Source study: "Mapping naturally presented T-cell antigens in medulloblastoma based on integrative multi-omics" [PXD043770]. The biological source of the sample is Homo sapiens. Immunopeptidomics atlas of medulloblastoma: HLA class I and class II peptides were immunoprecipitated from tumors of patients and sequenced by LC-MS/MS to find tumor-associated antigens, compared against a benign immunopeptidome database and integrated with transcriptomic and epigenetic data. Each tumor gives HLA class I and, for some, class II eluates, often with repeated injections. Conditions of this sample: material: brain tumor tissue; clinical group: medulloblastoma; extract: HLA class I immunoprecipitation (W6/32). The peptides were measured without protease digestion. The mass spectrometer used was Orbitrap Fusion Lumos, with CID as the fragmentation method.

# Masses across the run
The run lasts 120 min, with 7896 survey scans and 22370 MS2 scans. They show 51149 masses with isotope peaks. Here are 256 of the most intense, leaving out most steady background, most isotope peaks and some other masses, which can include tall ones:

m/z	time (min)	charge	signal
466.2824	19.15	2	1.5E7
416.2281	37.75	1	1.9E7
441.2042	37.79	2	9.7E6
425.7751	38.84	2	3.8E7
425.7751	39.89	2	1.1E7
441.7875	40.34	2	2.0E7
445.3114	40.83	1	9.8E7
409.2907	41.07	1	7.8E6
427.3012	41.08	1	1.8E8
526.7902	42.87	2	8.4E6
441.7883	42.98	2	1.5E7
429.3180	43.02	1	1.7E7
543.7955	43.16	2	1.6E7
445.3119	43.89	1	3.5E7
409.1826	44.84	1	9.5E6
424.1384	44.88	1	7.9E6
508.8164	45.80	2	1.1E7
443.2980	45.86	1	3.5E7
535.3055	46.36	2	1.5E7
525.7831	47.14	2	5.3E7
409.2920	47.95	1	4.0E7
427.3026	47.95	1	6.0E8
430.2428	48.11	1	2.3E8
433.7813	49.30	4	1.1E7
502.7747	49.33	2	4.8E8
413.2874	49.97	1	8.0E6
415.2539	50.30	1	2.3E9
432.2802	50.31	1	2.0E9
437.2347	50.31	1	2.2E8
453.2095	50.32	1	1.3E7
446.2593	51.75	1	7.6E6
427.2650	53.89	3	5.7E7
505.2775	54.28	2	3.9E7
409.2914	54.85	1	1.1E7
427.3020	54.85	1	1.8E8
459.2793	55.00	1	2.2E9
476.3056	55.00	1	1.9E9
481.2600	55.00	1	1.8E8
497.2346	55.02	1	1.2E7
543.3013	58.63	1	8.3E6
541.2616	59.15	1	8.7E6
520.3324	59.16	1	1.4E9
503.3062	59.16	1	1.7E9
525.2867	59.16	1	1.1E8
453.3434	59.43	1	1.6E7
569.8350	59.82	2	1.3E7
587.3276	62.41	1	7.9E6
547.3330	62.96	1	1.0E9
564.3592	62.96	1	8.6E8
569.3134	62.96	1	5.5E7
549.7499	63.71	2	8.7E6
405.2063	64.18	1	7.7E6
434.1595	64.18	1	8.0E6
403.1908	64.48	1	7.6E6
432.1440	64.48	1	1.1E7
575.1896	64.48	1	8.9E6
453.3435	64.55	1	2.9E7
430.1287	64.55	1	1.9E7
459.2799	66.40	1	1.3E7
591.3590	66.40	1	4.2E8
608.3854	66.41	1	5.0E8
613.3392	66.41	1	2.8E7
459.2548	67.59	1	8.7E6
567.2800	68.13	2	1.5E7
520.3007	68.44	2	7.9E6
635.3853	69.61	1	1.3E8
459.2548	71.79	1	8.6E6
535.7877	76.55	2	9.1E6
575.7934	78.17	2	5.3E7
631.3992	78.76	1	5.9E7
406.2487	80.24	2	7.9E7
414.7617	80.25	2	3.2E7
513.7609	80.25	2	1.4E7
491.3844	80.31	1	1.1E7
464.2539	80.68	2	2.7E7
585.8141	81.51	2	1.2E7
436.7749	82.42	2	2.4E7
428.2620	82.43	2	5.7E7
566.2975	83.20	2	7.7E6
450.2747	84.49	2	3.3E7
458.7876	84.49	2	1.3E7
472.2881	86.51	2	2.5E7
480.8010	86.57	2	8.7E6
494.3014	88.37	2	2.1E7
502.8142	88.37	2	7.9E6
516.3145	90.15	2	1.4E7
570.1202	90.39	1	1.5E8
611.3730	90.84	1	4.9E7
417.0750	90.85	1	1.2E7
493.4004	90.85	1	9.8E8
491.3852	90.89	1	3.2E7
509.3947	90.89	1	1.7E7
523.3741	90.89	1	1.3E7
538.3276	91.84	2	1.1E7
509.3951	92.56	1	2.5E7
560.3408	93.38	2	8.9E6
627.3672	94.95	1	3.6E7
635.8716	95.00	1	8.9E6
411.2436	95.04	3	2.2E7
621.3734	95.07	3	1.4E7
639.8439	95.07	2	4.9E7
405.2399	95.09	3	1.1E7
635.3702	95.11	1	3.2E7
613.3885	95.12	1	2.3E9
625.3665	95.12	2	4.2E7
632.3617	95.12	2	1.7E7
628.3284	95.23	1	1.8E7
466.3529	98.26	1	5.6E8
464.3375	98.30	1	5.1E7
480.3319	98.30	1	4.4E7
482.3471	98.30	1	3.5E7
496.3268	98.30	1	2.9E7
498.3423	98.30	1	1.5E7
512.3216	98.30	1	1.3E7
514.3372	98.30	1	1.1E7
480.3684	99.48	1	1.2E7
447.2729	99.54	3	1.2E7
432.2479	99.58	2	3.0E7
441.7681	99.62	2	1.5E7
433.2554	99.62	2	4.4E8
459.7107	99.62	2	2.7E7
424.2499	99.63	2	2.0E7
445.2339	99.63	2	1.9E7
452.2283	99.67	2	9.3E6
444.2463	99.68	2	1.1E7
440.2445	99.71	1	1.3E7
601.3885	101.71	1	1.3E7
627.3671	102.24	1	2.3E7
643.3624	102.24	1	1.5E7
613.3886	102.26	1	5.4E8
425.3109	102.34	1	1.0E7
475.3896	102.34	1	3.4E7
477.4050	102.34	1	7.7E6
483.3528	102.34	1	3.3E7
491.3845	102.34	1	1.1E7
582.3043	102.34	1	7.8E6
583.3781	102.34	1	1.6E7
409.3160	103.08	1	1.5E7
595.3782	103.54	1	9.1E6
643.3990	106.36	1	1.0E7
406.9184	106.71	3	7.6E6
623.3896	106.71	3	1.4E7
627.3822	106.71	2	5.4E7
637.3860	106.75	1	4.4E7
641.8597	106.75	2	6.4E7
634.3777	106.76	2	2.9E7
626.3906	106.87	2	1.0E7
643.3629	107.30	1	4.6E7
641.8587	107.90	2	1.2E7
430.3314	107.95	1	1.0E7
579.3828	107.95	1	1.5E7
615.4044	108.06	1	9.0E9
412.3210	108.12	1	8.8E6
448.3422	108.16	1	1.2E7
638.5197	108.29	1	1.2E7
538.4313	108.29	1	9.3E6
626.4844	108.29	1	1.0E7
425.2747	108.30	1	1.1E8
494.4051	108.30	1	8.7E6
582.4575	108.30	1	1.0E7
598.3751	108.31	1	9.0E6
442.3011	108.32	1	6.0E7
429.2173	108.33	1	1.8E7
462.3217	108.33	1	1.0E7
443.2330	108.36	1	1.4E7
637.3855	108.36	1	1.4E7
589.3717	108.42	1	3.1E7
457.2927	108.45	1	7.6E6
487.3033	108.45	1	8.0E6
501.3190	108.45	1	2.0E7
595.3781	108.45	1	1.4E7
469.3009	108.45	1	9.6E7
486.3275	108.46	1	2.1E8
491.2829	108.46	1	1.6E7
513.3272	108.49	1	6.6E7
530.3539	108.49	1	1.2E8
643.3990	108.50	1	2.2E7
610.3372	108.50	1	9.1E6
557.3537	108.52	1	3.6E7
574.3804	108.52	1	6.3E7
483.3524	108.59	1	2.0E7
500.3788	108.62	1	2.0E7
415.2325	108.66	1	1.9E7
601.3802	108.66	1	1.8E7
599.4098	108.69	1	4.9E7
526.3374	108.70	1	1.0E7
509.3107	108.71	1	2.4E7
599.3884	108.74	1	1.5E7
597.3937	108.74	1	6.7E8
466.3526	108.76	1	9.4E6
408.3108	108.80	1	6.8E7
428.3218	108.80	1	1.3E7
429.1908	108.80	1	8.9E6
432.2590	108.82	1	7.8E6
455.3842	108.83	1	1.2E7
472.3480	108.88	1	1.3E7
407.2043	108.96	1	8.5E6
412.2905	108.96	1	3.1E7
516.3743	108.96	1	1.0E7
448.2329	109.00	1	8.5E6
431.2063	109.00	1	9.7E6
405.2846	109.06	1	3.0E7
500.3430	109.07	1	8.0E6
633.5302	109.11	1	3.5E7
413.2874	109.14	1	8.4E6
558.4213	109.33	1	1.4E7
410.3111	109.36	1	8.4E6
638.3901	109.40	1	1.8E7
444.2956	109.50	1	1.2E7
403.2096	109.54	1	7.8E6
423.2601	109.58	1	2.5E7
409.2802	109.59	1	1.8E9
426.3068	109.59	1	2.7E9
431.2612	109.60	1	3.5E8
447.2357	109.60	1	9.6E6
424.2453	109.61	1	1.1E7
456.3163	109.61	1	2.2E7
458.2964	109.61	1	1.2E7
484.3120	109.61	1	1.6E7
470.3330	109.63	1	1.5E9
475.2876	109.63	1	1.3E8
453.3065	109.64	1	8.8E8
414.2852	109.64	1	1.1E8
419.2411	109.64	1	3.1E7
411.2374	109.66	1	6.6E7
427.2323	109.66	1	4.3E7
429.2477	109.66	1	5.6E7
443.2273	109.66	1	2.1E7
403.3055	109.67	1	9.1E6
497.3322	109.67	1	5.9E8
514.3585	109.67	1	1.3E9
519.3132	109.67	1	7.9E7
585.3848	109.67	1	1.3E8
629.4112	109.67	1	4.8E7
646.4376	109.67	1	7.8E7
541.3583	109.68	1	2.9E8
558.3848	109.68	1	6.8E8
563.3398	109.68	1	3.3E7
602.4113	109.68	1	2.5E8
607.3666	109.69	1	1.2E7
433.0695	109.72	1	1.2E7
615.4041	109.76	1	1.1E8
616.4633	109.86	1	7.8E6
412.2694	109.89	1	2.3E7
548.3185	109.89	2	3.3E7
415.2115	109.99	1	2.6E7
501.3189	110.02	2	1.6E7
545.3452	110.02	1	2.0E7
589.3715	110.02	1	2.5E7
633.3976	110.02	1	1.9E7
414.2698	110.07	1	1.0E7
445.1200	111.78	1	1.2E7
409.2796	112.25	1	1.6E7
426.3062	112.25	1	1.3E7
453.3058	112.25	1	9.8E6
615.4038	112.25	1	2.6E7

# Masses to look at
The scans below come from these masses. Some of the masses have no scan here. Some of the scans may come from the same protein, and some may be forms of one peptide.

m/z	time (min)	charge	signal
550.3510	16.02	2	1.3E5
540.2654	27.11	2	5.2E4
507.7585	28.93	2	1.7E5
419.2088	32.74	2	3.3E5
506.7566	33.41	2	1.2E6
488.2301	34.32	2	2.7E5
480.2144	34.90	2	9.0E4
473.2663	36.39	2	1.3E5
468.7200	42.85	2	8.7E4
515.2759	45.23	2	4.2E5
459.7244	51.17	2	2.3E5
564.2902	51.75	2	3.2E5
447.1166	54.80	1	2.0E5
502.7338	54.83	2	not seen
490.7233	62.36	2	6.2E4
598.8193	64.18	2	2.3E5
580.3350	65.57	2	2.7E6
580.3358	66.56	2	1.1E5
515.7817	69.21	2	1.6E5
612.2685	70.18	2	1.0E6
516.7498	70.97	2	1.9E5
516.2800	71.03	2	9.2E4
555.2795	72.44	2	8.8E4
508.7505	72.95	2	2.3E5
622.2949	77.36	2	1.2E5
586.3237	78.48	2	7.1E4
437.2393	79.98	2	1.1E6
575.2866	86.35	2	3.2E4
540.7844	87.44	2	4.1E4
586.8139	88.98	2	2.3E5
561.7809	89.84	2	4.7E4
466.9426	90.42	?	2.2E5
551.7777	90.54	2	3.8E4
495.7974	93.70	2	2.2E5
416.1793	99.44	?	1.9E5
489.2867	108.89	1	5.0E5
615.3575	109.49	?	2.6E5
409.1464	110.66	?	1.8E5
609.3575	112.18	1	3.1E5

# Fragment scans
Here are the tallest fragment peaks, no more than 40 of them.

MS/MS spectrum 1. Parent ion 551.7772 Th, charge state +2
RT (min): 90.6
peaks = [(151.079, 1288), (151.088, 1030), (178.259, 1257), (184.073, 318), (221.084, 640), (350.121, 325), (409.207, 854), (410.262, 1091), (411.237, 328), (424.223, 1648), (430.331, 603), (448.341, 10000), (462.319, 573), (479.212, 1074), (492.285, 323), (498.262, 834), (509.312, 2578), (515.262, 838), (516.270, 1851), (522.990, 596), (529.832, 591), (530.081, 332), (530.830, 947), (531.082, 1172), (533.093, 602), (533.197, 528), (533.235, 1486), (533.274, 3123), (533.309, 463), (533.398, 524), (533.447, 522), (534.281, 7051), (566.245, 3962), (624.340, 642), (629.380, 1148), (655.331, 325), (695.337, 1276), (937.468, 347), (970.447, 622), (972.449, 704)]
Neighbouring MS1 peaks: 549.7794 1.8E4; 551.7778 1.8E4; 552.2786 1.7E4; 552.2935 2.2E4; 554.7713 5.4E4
Ion assignments: 566.25 y(5) | 424.22 b(3) | 479.21 y(4) | 624.34 b(5) | 937.47 b(8)
Ranking:
1) FYLISPSEF, probability 90%
Protein: Lethal(2) giant larvae protein homolog 1 (LLGL1, Q15334) (or a close relative)

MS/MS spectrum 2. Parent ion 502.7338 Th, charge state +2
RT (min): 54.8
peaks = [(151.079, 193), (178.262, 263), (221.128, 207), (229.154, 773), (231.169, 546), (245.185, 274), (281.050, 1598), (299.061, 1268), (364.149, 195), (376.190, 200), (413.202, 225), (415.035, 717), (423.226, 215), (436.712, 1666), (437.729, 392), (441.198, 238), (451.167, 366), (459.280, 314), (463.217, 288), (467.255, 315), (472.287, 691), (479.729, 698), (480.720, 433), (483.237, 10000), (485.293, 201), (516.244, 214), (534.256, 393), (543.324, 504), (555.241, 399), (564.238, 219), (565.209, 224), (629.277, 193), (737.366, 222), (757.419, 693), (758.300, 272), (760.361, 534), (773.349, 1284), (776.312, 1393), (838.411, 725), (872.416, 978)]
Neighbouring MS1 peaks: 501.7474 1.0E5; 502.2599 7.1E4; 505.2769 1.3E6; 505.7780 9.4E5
Ion assignments: 776.31 b(7) | 229.15 y(2) | 758.30 b(7)-H2O | 413.20 b(4) | 376.19 y(3) | 629.28 b(6)
Ranking:
1) SPDLSEM[+15.9949]PL, probability 90%
Protein: Coagulation factor V (F5, P12259)

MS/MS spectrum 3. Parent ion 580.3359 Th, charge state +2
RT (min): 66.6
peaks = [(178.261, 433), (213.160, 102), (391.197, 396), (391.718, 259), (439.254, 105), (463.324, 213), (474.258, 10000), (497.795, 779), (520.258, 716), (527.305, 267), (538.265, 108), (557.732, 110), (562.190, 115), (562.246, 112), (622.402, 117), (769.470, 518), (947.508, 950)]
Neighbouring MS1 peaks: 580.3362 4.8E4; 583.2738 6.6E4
Ion assignments: no ion series assigned
Ranking: none found

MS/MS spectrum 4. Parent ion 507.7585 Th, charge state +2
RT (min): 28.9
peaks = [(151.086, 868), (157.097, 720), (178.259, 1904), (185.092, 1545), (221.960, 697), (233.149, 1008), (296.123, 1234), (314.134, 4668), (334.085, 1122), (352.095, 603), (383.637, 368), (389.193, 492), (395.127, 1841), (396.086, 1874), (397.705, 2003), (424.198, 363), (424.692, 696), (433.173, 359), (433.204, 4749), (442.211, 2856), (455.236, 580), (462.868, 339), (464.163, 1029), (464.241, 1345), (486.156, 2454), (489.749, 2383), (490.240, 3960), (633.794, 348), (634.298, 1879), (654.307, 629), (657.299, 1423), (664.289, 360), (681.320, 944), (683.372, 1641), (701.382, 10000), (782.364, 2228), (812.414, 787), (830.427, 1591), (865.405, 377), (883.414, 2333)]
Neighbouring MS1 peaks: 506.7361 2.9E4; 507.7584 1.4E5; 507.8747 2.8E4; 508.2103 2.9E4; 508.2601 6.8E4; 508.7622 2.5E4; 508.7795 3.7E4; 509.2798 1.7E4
Ion assignments: 701.38 y(6) | 433.20 b(8)-H2O 2+ | 314.13 b(3) | 442.21 b(8) 2+ | 883.41 b(8) | 782.36 b(7) | 683.37 y(6)-H2O | 830.43 y(7) | 185.09 b(2) | 464.24 y(8) 2+ | 296.12 b(3)-H2O | 233.15 y(2) | 812.41 y(7)-H2O | 157.10 a(2) | 654.31 b(6) | 455.24 y(8)-H2O 2+ | 865.41 b(8)-H2O
Ranking:
1) SPEPKDQTL, probability 99%
Protein: 26S proteasome non-ATPase regulatory subunit 1 (PSMD1, Q99460)

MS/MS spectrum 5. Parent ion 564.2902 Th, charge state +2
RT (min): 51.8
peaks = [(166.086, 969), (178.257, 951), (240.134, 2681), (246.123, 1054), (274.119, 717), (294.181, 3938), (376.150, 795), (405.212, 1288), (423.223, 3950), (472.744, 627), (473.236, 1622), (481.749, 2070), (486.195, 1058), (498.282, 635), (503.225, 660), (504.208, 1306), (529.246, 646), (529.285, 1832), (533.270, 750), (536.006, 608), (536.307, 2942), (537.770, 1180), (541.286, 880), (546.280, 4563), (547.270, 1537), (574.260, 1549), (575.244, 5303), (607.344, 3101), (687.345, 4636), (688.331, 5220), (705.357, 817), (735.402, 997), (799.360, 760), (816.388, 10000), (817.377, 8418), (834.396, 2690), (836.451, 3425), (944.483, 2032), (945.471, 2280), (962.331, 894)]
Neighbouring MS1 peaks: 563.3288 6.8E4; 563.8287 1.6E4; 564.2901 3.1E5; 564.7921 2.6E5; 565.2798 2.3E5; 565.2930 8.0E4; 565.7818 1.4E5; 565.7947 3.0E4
Ion assignments: 816.39 b(7)-H2O | 817.38 b(7)-NH3 | 575.24 b(5)-NH3 | 688.33 b(6)-NH3 | 687.35 b(6)-H2O | 423.22 y(3) | 294.18 y(2) | 836.45 y(7) | 607.34 y(5) | 536.31 y(4) | 834.40 b(7) | 945.47 b(8)-NH3 | 481.75 b(8) 2+ | 944.48 b(8)-H2O | 473.24 b(8)-NH3 2+ | 574.26 b(5)-H2O | 504.21 b(4)-NH3 | 405.21 y(3)-H2O | 735.40 y(6) | 166.09 y(1) | 705.36 b(6) | 376.15 b(3)-NH3 | 274.12 b(2)-H2O | 503.23 b(4)-H2O | 472.74 b(8)-H2O 2+
Ranking:
1) QYTQALEKF, probability 99%
Protein: Arf-GAP with SH3 domain, ANK repeat and PH domain-containing protein 2 (ASAP2, O43150)

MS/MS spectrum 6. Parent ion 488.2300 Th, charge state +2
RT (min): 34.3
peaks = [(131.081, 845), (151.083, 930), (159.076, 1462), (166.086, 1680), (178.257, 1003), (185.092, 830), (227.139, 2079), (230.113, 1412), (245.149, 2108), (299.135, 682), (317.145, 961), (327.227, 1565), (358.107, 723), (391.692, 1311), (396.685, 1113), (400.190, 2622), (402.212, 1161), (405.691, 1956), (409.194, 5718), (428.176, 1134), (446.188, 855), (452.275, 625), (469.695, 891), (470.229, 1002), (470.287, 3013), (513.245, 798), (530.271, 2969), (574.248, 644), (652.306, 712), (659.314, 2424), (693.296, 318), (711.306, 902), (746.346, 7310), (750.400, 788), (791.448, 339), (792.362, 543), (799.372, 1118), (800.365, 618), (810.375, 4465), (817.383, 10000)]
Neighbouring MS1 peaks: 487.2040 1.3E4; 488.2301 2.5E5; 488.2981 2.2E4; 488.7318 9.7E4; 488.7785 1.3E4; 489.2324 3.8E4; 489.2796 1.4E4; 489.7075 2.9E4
Ion assignments: 817.38 y(7) | 746.35 y(6) | 409.19 y(7) 2+ | 810.38 b(8) | 530.27 y(4) | 400.19 y(7)-H2O 2+ | 659.31 y(5) | 405.69 b(8) 2+ | 166.09 y(1) | 159.08 b(2) | 230.11 b(3) | 402.21 y(3) | 428.18 b(5)-H2O | 799.37 y(7)-H2O | 396.69 b(8)-H2O 2+ | 317.15 b(4) | 711.31 b(7) | 446.19 b(5) | 131.08 a(2) | 513.25 y(4)-NH3 | 299.14 b(4)-H2O | 574.25 b(6) | 792.36 b(8)-H2O | 693.30 b(7)-H2O
Ranking:
1) SAASEQHVF, probability 99%
Protein: Pre-mRNA-splicing factor ATP-dependent RNA helicase PRP16 (DHX38, Q92620)

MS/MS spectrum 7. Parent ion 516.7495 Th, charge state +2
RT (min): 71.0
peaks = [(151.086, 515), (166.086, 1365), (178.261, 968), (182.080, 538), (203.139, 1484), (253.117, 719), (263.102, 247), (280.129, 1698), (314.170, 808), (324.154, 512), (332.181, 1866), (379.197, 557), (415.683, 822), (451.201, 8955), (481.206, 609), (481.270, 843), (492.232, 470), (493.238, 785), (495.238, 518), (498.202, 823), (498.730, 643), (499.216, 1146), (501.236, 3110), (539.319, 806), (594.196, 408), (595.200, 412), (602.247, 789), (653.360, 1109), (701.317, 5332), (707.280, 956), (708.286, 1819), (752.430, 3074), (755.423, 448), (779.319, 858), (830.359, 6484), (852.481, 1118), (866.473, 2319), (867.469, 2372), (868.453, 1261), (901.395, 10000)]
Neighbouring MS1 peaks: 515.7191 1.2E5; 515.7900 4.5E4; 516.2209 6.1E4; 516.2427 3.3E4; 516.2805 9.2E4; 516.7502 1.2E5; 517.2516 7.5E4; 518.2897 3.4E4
Ion assignments: 901.40 b(8) | 830.36 b(7) | 701.32 b(6) | 332.18 y(3) | 203.14 y(2) | 314.17 y(3)-H2O | 602.25 b(5)
Ranking:
1) M[+15.9949]PEDLVEAL, probability 99%
Protein: Peroxisomal multifunctional enzyme type 2 (HSD17B4, P51659)

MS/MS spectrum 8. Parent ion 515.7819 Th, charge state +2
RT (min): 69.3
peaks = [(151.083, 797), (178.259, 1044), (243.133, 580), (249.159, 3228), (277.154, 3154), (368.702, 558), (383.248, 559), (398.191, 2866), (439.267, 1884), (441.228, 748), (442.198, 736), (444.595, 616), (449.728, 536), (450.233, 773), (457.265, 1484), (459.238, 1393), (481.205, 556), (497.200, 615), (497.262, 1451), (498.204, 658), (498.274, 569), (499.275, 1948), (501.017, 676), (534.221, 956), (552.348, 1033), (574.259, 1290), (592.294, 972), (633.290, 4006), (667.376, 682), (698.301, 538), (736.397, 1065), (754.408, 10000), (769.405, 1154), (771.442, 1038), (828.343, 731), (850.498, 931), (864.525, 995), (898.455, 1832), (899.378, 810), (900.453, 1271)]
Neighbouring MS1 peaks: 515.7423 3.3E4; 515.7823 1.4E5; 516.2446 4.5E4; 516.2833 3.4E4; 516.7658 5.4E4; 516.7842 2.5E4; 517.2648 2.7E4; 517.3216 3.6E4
Ion assignments: 754.41 y(7) | 249.16 a(2) | 277.15 b(2) | 439.27 y(4) | 459.24 y(8) 2+ | 736.40 y(7)-H2O | 552.35 y(5) | 592.29 b(5) | 450.23 b(8) 2+ | 441.23 b(8)-H2O 2+ | 667.38 y(6) | 368.70 y(7)-H2O 2+
Ranking:
1) LYSDIGHLL, probability 99%
Protein: Sestrin-3 (SESN3, P58005)

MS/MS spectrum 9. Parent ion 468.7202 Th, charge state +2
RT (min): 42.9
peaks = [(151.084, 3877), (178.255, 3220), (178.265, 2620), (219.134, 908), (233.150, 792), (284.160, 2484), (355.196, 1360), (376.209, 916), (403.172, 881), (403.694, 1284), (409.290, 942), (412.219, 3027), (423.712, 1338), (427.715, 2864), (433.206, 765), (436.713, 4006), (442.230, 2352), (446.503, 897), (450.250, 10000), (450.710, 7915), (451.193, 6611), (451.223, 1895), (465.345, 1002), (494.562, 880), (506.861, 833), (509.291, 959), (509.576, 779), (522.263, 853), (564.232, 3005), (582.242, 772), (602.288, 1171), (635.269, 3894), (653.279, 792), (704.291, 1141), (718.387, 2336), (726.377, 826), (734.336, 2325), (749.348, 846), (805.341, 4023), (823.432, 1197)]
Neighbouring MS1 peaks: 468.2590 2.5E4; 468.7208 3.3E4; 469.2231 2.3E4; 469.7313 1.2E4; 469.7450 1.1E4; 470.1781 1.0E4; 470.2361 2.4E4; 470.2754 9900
Ion assignments: 805.34 b(8) | 635.27 y(6)-H2O | 564.23 y(5)-H2O | 284.16 b(3) | 442.23 b(5) | 734.34 y(7)-H2O | 355.20 b(4) | 704.29 b(7) | 653.28 y(6) | 233.15 y(2) | 582.24 y(5)
Ranking:
1) SPVASDM[+15.9949]TL, probability 99%
Protein: E3 ubiquitin-protein ligase UBR2 (UBR2, Q8IWV8)

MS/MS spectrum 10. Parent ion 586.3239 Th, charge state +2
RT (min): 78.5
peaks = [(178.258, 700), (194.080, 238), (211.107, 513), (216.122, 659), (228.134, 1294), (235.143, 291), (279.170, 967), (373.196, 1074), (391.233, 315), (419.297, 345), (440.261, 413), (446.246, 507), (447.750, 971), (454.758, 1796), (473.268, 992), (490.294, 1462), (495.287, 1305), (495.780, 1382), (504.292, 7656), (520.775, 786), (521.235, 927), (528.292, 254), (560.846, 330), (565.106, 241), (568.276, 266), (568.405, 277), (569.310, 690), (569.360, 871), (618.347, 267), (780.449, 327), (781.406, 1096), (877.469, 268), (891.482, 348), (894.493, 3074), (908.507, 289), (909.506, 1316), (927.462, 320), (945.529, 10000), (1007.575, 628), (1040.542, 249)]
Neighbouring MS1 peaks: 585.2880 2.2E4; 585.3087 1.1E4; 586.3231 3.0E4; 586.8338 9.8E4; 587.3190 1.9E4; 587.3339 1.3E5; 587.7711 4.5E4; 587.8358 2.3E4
Ion assignments: 909.51 y(7) | 781.41 y(6) | 520.78 b(8) 2+ | 446.25 y(7)-H2O 2+ | 927.46 b(7) | 391.23 b(3) | 235.14 a(2) | 618.35 y(5) | 1040.54 b(8)
Ranking:
1) VYKYPFELI, probability 90%
Protein: SEC14-like protein 1 (SEC14L1, Q92503)

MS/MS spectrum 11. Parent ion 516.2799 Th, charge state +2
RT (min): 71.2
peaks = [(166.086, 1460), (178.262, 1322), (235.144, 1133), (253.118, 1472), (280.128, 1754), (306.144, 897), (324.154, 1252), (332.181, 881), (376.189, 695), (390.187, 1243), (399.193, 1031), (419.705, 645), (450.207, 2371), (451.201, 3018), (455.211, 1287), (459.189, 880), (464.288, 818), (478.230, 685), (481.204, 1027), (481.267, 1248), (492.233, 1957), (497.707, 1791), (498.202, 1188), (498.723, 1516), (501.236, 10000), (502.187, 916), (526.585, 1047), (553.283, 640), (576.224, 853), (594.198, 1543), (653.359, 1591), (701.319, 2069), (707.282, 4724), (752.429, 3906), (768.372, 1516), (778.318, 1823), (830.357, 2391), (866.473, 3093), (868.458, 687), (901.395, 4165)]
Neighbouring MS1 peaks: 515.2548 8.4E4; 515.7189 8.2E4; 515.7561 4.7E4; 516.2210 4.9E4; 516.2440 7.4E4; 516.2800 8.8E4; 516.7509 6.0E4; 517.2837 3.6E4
Ion assignments: 752.43 b(7) | 866.47 b(8) | 280.13 y(2) | 653.36 b(6) | 166.09 y(1)
Ranking:
1) IPSQLNVNF, probability 90%
Protein: Peroxisomal carnitine O-octanoyltransferase (CROT, Q9UKG9)
Likely also present: M[+15.9949]PEDLVEAL/2 at m/z 516.75, with 332.18 y(3) | 701.32 b(6) | 830.36 b(7) | 901.40 b(8)

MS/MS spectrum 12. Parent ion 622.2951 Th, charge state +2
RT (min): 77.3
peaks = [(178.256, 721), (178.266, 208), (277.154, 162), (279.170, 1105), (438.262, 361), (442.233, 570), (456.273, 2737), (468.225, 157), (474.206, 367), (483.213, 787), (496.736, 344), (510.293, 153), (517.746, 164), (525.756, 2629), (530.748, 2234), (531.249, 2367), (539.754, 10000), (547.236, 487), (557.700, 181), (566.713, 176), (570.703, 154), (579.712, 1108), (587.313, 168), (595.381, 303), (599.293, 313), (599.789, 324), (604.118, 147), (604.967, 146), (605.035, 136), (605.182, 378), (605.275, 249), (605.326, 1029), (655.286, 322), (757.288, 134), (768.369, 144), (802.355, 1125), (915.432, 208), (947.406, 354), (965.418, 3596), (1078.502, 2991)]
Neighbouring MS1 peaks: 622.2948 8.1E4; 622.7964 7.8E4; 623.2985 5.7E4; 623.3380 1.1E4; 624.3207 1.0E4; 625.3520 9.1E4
Ion assignments: 539.75 b(8) 2+ | 965.42 b(7) | 1078.50 b(8) | 531.25 b(8)-H2O 2+ 13C | 530.75 b(8)-H2O 2+ | 802.36 b(6) | 279.17 y(2) | 483.21 b(7) 2+ | 442.23 y(3) | 947.41 b(7)-H2O | 655.29 b(5) | 277.15 int(YL)
Ranking:
1) SM[+15.9949]TRYFYLF, probability 99%
Protein: Caspase-4 (CASP4, P49662) (or a close relative)

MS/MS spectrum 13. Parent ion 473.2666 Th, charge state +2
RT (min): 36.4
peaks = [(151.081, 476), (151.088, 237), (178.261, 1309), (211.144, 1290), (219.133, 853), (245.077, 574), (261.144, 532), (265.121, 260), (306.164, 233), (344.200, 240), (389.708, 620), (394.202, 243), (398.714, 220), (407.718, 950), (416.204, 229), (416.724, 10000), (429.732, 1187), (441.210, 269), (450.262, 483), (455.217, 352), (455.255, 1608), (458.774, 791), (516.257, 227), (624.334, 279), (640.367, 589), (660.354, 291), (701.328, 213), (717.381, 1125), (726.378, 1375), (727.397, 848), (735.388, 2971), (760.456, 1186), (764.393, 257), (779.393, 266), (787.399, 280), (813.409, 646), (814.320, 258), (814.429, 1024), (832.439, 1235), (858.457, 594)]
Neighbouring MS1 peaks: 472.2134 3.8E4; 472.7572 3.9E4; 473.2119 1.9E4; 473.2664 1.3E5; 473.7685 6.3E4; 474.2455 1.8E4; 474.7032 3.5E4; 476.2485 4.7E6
Ion assignments: 416.72 y(8) 2+ | 735.39 y(7) | 211.14 b(2) | 832.44 y(8) | 717.38 y(7)-H2O | 814.43 b(8) | 407.72 b(8) 2+ | 219.13 y(2) | 727.40 b(7) | 640.37 b(6) | 306.16 y(3) | 398.71 b(8)-H2O 2+
Ranking:
1) LPTKEASSL, probability 99%
Protein: Zinc finger CCCH domain-containing protein 3 (ZC3H3, Q8IXZ2)

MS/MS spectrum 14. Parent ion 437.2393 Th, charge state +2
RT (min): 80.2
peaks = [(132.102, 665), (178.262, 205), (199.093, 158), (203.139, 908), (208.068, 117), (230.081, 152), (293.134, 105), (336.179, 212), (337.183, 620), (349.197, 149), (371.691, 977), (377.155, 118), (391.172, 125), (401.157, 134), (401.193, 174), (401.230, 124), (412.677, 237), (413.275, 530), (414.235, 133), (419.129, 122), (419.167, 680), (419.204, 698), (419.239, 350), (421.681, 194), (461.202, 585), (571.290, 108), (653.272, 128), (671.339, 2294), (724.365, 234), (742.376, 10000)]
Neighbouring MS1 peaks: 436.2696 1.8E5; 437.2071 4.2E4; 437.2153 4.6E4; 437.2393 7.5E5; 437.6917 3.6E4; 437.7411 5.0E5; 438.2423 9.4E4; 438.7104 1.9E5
Ion assignments: no ion series assigned
Ranking: unidentified

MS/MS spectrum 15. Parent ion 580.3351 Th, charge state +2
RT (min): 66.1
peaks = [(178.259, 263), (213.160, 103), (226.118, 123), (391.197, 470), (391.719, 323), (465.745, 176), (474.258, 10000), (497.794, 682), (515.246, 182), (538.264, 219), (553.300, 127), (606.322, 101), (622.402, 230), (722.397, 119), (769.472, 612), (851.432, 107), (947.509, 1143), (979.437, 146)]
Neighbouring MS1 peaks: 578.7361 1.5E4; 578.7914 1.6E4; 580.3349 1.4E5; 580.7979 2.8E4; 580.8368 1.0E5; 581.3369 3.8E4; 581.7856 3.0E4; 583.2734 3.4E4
Ion assignments: no ion series assigned
Ranking: no peptide assigned

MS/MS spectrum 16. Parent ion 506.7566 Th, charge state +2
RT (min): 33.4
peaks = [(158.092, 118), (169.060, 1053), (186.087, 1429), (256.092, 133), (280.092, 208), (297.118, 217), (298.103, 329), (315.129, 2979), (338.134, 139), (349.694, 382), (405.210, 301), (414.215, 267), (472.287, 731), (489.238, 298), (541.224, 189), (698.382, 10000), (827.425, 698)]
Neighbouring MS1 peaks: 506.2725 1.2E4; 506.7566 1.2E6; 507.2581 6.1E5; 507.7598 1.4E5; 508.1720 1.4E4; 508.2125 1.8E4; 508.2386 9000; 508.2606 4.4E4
Ion assignments: 698.38 y(6) | 315.13 b(3) | 186.09 b(2) | 169.06 b(2)-NH3 | 472.29 y(4) | 827.43 y(7) | 349.69 y(6) 2+ | 298.10 b(3)-NH3 | 405.21 y(7)-H2O 2+ | 414.22 y(7) 2+ | 297.12 b(3)-H2O | 541.22 b(5) | 158.09 a(2)
Ranking:
1) NAEPEPRSL, probability 90%
Protein: Septin-8 (SEPTIN8, Q92599)

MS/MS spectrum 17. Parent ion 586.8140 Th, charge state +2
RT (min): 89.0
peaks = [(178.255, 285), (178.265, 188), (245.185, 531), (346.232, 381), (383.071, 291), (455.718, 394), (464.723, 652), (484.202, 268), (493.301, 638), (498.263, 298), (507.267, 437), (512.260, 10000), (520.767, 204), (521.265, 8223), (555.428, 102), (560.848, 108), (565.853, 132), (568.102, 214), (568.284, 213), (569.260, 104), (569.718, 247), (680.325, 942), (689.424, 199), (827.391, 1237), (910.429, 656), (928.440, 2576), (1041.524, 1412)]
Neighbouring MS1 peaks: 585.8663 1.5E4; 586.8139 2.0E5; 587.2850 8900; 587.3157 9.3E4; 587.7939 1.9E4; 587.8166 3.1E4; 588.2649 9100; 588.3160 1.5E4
Ion assignments: 928.44 b(9) | 1041.52 b(10) | 827.39 b(8) | 680.33 b(7) | 910.43 b(9)-H2O | 493.30 y(4) | 245.19 y(2) | 346.23 y(3) | 484.20 b(5) | 689.42 y(6)
Ranking:
1) APAEDPVFTIL, probability 99%
Protein: UPF0449 protein C19orf25 (C19orf25, Q9UFG5)

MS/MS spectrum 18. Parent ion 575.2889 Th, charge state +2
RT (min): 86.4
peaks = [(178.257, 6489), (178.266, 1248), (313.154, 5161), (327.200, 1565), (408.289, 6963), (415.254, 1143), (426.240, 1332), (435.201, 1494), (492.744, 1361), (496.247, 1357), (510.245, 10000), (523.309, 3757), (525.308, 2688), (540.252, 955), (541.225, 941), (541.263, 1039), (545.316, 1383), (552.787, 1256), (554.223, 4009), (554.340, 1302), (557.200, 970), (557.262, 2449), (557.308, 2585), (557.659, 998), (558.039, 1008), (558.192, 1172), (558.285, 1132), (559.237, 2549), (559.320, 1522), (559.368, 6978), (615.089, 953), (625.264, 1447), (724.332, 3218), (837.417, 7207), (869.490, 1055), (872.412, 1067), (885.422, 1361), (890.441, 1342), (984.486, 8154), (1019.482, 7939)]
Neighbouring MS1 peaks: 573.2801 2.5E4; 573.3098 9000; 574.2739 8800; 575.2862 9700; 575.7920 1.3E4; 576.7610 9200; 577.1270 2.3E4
Ion assignments: 984.49 b(8) | 837.42 b(7) | 313.15 y(2) | 724.33 b(6) | 525.31 y(4) | 625.26 b(5) | 426.24 y(3)
Ranking:
1) VYQSM[+15.9949]VLFF, probability 90%
Protein: 1-acyl-sn-glycerol-3-phosphate acyltransferase epsilon (AGPAT5, Q9NUQ2)

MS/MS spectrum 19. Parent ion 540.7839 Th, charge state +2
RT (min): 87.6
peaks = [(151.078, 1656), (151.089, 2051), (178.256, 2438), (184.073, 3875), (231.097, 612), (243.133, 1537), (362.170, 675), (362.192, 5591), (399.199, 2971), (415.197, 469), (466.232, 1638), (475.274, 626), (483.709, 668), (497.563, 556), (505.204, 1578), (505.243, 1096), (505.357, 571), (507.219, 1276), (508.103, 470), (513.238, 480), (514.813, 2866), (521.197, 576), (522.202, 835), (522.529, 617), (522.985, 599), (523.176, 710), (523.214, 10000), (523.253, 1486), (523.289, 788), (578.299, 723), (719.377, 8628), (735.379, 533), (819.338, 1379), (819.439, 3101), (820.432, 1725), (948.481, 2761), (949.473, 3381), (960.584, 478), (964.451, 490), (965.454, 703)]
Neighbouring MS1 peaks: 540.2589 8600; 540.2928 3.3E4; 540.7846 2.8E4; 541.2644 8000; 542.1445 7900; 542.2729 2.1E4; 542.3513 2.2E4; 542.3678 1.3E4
Ion assignments: 719.38 b(6) | 362.19 y(3) | 949.47 b(8) | 820.43 b(7) | 243.13 y(2)-H2O | 362.17 b(3) | 475.27 y(4)
Ranking:
1) PYTPFLTEL, probability 99%
Protein: Isoleucine--tRNA ligase, cytoplasmic (IARS1, P41252)

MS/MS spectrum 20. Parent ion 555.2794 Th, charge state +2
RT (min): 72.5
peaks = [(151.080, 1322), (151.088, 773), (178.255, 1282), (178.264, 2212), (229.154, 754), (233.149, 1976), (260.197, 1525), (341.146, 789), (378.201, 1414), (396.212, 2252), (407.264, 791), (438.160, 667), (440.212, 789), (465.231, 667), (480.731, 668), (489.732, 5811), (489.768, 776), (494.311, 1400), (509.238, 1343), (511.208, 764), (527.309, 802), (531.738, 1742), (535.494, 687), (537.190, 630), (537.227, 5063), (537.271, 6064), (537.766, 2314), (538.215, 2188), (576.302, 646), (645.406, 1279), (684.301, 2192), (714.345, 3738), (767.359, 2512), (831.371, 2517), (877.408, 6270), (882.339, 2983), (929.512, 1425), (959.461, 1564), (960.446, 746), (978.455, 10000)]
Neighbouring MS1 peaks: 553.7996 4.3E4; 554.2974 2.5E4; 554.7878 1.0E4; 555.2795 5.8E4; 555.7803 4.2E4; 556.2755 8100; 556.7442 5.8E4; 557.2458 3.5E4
Ion assignments: 978.46 b(8) | 877.41 b(7) | 714.35 b(6) | 767.36 y(6)-H2O | 396.21 y(3) | 233.15 y(2) | 378.20 y(3)-H2O | 341.15 int(NPE) | 960.45 b(8)-H2O
Ranking:
1) LPNPEYYTL, probability 90%
Protein: Engulfment and cell motility protein 2 (ELMO2, Q96JJ3)

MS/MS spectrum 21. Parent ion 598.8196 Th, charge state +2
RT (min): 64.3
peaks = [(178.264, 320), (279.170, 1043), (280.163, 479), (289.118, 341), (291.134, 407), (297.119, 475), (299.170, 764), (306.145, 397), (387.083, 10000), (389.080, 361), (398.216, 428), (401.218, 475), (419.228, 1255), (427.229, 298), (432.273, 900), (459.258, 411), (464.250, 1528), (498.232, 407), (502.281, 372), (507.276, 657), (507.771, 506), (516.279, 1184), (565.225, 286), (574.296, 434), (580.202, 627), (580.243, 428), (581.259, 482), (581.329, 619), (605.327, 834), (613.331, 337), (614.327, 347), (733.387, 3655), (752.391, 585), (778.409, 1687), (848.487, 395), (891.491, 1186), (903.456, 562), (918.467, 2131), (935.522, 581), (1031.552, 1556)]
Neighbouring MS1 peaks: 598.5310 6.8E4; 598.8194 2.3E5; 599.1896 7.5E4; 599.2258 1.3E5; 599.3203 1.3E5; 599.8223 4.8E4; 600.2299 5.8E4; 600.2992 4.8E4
Ion assignments: 733.39 b(7) | 778.41 y(7) | 464.25 y(4) | 419.23 b(4) | 891.49 y(8) | 299.17 y(3)-H2O | 401.22 b(4)-H2O | 306.15 b(3) | 289.12 b(3)-NH3
Ranking:
1) [-17.0265]-QPPLSQVFQGI, probability 90%
Protein: Endogenous retrovirus group K member 7 Gag polyprotein (ERVK-7, P63130) (or a close relative)

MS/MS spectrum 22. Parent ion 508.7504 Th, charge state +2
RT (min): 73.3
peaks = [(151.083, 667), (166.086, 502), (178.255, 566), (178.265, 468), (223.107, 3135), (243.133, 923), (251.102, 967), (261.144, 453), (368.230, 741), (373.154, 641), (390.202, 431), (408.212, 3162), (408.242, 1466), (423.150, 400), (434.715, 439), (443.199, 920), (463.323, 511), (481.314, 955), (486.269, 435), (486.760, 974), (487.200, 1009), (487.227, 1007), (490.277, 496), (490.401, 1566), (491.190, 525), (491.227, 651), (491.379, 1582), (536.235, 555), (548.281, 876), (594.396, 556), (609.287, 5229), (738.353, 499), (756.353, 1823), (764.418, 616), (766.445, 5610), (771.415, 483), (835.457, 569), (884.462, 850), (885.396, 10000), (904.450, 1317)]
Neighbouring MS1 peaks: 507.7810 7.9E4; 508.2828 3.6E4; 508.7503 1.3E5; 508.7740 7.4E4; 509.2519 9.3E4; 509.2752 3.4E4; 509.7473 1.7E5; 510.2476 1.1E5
Ion assignments: 885.40 b(8) | 609.29 b(6) | 408.21 y(3) | 756.35 b(7) | 243.13 y(2)-H2O | 261.14 y(2) | 390.20 y(3)-H2O
Ranking:
1) IPPDGEFEL, probability 90%
Protein: AP-2 complex subunit mu (AP2M1, Q96CW1) (or a close relative)
Likely also present: SYGDILHVI/2 at m/z 508.77, with 251.10 b(2) | 368.23 y(3) | 423.15 b(4) | 481.31 y(4) | 536.24 b(5) | 594.40 y(5) | 766.45 y(7)

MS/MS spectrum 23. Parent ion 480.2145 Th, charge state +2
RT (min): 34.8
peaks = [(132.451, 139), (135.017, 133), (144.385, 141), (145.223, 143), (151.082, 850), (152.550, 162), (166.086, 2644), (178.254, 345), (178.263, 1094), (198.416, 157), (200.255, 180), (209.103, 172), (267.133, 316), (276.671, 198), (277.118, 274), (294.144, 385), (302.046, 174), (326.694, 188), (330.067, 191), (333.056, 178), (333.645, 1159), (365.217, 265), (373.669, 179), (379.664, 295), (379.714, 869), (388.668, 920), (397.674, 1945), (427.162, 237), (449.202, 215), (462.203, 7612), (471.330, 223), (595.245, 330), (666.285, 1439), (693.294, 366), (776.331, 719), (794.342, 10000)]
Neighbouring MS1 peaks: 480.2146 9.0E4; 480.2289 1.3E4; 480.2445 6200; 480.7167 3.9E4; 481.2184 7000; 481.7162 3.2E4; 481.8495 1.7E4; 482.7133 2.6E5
Ion assignments: 794.34 b(8) | 166.09 y(1) | 397.67 b(8) 2+ | 666.29 b(7) | 333.65 b(7) 2+ | 388.67 b(8)-H2O 2+ | 776.33 b(8)-H2O | 294.14 y(2) | 595.25 b(6) | 277.12 y(2)-NH3 | 209.10 b(2)
Ranking:
1) HAVGDDAQF, probability 98%
Protein: Eukaryotic translation initiation factor 4E-binding protein 2 (EIF4EBP2, Q13542)

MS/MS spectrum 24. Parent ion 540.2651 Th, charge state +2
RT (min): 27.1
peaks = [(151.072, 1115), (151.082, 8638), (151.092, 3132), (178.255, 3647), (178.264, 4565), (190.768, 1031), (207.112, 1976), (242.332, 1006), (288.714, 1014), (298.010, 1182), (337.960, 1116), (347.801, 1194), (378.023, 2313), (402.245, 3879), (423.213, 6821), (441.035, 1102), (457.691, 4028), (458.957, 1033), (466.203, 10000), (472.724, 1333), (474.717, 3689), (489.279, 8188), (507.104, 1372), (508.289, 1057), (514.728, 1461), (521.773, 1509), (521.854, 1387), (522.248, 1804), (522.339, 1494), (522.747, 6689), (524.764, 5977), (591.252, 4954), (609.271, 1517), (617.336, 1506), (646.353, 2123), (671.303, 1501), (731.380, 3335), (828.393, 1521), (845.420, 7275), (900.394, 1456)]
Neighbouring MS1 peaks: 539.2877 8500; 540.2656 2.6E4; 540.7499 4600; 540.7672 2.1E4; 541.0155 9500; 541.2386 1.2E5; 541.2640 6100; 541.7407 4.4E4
Ion assignments: 466.20 b(8)-NH3 2+ | 489.28 y(4) | 845.42 y(7) | 423.21 y(7) 2+ | 591.25 b(5) | 402.25 y(3) | 474.72 b(8) 2+ | 731.38 y(6) | 207.11 a(2) | 828.39 y(7)-NH3 | 617.34 y(5)
Ranking:
1) AYNNQSNRL, probability 99%
Protein: U3 small nucleolar RNA-associated protein 4 homolog (UTP4, Q969X6)

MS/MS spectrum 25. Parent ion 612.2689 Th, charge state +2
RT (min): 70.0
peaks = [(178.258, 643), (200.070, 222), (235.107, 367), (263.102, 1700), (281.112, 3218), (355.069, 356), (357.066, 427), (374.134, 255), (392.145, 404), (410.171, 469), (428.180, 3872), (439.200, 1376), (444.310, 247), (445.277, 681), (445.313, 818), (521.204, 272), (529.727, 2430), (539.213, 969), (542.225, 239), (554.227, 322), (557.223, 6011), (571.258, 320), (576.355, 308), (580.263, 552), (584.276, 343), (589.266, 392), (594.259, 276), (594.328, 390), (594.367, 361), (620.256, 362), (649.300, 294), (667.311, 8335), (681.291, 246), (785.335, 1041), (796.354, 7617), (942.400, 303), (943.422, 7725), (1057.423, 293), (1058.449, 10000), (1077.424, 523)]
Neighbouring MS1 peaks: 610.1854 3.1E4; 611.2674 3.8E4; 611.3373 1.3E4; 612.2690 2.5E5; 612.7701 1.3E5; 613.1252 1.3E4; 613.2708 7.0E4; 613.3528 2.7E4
Ion assignments: 1058.45 b(8) | 667.31 b(5) | 943.42 b(7) | 796.35 b(6) | 557.22 y(4) | 428.18 y(3) | 281.11 y(2) | 529.73 b(8) 2+ | 263.10 y(2)-H2O | 439.20 b(3) | 785.34 y(6) | 539.21 y(4)-H2O | 580.26 prec-CH4SO 2+ | 1077.42 y(8)-H2O | 410.17 y(3)-H2O | 392.15 int(EFD) | 554.23 b(4) | 649.30 b(5)-H2O | 374.13 int(EFD-H2O)
Ranking:
1) KYM[+15.9949]DIEFDF, probability 99%
Protein: Unconventional myosin-Ib (MYO1B, O43795) (or a close relative)

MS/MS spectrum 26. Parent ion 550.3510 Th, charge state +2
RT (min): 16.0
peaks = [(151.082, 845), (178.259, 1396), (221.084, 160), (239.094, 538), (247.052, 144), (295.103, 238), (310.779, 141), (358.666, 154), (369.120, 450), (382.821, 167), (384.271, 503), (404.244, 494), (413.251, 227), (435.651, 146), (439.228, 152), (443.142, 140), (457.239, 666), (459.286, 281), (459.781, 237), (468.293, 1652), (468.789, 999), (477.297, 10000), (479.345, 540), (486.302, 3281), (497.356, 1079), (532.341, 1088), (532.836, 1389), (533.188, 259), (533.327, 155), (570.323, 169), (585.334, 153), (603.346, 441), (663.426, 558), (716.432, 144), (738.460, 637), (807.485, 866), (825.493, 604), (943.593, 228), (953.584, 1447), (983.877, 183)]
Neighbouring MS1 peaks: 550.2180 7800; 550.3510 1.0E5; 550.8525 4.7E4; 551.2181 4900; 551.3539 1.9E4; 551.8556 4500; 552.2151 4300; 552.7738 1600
Ion assignments: 477.30 b(9) 2+ | 468.29 b(9)-H2O 2+ | 953.58 b(9) | 497.36 b(4) | 468.79 b(9)-NH3 2+ | 807.49 b(8)-H2O | 457.24 int(PSGSK) | 738.46 b(7) | 825.49 b(8) | 663.43 b(6)-H2O | 479.35 b(4)-H2O | 384.27 b(3) | 404.24 b(8)-H2O 2+ | 603.35 y(6) | 943.59 y(9) | 413.25 b(8) 2+ | 585.33 y(6)-H2O | 716.43 y(7)
Ranking:
1) RVKLPSGSKK, probability 99%
Protein: Large ribosomal subunit protein uL2 (RPL8, P62917)

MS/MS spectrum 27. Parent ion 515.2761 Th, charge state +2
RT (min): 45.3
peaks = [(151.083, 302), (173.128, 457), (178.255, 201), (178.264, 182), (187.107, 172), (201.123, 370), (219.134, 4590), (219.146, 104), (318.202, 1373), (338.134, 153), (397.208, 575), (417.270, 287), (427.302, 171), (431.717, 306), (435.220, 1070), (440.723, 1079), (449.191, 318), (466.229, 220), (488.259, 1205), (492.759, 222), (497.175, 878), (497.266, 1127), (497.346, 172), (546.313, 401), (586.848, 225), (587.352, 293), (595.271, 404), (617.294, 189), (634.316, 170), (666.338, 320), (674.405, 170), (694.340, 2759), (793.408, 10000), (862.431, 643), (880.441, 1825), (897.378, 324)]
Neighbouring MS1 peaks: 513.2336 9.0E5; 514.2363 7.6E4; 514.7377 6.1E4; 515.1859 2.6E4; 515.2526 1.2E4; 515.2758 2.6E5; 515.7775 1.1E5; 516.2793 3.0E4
Ion assignments: 793.41 b(7)-H2O | 219.13 y(2) | 694.34 b(6)-H2O | 880.44 b(8)-H2O | 318.20 y(3) | 440.72 b(8)-H2O 2+ | 397.21 b(7)-H2O 2+ | 595.27 b(5)-H2O | 546.31 y(5) | 201.12 y(2)-H2O | 417.27 y(4) | 466.23 b(4)-H2O | 187.11 int(VS) | 674.41 y(6) | 338.13 b(3)-H2O
Ranking:
1) EPEKEVVSL, probability 99%
Protein: Apoptosis-stimulating of p53 protein 2 (TP53BP2, Q13625)

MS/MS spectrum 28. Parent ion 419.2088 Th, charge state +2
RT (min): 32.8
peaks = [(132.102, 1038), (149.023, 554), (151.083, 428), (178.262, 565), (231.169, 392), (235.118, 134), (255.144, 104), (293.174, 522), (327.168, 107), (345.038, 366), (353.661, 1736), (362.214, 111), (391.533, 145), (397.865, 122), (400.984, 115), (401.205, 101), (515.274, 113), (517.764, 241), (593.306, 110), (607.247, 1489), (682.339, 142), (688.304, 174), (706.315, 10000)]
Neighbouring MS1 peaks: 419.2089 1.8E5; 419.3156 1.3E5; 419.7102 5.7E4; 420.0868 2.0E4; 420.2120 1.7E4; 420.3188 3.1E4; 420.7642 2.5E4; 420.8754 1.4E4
Ion assignments: 706.32 b(7) | 353.66 b(7) 2+ | 607.25 b(6) | 132.10 y(1) | 231.17 y(2) | 688.30 b(7)-H2O | 682.34 y(7)-H2O | 235.12 b(2)
Ranking:
1) HPGGEEVL, probability 90%
Protein: Cytochrome b5 (CYB5A, P00167) (or a close relative)

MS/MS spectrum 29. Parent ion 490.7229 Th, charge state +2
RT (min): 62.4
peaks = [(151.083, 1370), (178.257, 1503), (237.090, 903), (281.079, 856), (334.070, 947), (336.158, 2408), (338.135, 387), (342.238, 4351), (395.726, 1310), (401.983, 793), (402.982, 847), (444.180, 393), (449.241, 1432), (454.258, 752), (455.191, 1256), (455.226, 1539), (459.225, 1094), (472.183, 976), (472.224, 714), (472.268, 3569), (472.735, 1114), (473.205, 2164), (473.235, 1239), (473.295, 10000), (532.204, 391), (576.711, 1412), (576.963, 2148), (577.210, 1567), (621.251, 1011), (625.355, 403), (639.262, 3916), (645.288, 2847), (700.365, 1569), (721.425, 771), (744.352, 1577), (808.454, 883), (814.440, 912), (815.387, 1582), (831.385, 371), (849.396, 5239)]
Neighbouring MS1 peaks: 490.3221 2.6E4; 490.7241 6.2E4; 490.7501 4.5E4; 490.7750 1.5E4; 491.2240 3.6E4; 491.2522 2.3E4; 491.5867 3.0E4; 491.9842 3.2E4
Ion assignments: 645.29 b(6) | 336.16 y(3) | 815.39 b(8) | 744.35 b(7) | 449.24 y(4) | 237.09 y(2) | 532.20 b(5)
Ranking:
1) GPDDFIVAM[+15.9949], probability 99%
Protein: Glutathione hydrolase 7 (GGT7, Q9UJ14)

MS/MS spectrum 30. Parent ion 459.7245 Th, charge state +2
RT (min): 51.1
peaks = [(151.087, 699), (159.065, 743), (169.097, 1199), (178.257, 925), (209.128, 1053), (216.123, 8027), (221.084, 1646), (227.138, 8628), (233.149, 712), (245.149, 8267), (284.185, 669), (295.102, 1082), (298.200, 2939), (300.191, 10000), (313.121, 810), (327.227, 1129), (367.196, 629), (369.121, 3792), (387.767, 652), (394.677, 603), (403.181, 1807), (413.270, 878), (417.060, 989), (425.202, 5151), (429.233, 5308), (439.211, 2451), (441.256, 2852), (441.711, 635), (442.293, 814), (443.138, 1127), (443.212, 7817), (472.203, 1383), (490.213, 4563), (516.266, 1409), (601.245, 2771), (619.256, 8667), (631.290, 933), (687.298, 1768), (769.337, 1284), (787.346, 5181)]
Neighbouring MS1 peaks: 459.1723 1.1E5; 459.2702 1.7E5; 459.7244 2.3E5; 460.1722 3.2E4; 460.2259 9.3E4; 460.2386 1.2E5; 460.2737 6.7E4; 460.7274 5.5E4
Ion assignments: 300.19 y(3) | 619.26 b(6) | 429.23 y(4) | 787.35 b(8) | 490.21 b(5) | 601.25 b(6)-H2O | 403.18 b(4) | 516.27 y(5) | 472.20 b(5)-H2O | 769.34 b(8)-H2O | 631.29 y(6)
Ranking:
1) SSIDSEPAL, probability 99%
Protein: BOS complex subunit NOMO2 (NOMO2, Q5JPE7) (or a close relative)

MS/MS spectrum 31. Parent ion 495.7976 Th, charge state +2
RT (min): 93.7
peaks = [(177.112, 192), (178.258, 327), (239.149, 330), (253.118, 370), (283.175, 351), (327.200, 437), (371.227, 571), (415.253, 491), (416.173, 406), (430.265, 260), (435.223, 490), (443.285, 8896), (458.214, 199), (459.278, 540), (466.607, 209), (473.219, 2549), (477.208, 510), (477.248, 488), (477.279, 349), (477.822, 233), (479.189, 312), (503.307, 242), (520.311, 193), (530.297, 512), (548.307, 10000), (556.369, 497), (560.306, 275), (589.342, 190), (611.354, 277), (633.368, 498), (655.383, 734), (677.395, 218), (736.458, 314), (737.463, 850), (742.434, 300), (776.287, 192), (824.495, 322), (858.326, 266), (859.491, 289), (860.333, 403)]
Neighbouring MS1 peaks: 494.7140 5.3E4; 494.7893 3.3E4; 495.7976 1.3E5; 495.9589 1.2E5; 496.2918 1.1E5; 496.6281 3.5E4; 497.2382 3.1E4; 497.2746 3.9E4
Ion assignments: 548.31 b(5) | 443.29 y(4) | 530.30 b(5)-H2O | 556.37 y(5) | 435.22 b(4) | 859.49 b(8) | 520.31 a(5)
Ranking:
1) SYIALPLTL, probability 90%
Protein: BOS complex subunit NOMO2 (NOMO2, Q5JPE7) (or a close relative)

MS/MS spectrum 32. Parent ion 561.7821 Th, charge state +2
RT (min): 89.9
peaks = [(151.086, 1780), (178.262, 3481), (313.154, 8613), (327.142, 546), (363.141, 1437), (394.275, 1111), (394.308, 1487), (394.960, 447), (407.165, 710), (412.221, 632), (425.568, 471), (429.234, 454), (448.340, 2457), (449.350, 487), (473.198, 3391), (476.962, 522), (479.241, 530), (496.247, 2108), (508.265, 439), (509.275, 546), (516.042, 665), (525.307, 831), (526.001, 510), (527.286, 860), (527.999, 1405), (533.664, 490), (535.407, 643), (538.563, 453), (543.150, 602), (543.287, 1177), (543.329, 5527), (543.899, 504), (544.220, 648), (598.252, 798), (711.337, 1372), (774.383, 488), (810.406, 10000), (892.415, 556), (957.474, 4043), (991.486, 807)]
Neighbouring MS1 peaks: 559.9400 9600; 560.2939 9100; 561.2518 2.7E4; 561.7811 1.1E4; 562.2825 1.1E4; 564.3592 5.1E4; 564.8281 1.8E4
Ion assignments: 810.41 b(7) | 313.15 y(2) | 957.47 b(8) | 711.34 b(6) | 525.31 y(4) | 598.25 b(5) | 412.22 y(3)
Ranking:
1) VYSTM[+15.9949]LVFF, probability 99%
Protein: Integrator complex subunit 10 (INTS10, Q9NVR2)

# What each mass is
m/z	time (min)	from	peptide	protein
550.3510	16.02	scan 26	RVKLPSGSKK	RPL8
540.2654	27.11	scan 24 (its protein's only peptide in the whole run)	AYNNQSNRL	UTP4 (rests on one peptide)
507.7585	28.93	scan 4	SPEPKDQTL	PSMD1
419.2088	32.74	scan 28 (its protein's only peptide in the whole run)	HPGGEEVL	CYB5A (or a close relative) (rests on one peptide)
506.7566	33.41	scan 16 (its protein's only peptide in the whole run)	NAEPEPRSL	SEPTIN8 (rests on one peptide)
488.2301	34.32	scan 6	SAASEQHVF	DHX38
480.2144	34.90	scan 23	HAVGDDAQF	EIF4EBP2
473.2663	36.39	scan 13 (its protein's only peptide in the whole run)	LPTKEASSL	ZC3H3 (rests on one peptide)
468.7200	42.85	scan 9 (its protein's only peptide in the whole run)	SPVASDM[+15.9949]TL	UBR2 (rests on one peptide)
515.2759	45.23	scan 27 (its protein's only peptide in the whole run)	EPEKEVVSL	TP53BP2 (rests on one peptide)
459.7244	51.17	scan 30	SSIDSEPAL	NOMO2 (or a close relative)
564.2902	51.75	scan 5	QYTQALEKF	ASAP2
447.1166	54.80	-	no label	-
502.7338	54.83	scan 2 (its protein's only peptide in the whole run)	SPDLSEM[+15.9949]PL	F5 (rests on one peptide)
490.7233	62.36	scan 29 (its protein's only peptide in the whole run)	GPDDFIVAM[+15.9949]	GGT7 (rests on one peptide)
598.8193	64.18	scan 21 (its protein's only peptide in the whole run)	[-17.0265]-QPPLSQVFQGI	ERVK-7 (or a close relative) (rests on one peptide)
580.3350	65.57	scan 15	no label	-
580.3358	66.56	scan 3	no label	-
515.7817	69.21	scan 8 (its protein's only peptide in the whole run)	LYSDIGHLL	SESN3 (rests on one peptide)
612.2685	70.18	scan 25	KYM[+15.9949]DIEFDF	MYO1B (or a close relative)
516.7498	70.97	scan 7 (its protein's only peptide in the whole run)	M[+15.9949]PEDLVEAL	HSD17B4 (rests on one peptide)
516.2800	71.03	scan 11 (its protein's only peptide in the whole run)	IPSQLNVNF	CROT (rests on one peptide)
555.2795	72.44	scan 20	LPNPEYYTL	ELMO2
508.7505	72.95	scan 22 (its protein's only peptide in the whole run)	IPPDGEFEL	AP2M1 (or a close relative) (rests on one peptide)
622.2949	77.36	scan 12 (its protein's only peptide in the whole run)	SM[+15.9949]TRYFYLF	CASP4 (or a close relative) (rests on one peptide)
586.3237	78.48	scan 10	VYKYPFELI	SEC14L1
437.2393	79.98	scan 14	no label	-
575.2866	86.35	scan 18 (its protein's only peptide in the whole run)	VYQSM[+15.9949]VLFF	AGPAT5 (rests on one peptide)
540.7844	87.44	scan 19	PYTPFLTEL	IARS1
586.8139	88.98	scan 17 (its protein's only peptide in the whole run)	APAEDPVFTIL	C19orf25 (rests on one peptide)
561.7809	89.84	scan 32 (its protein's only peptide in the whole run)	VYSTM[+15.9949]LVFF	INTS10 (rests on one peptide)
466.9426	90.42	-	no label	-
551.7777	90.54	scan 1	FYLISPSEF	LLGL1 (or a close relative)
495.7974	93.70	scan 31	SYIALPLTL	NOMO2 (or a close relative)
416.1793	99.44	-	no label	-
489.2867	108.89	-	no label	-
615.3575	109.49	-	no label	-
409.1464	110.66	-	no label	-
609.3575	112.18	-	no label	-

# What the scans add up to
- Scans 30 and 31: 2 peptides of BOS complex subunit NOMO2 (NOMO2, Q5JPE7). These scans cover residues 686-694 and 1160-1168 of its 1267 residues. Each could also come from a close relative.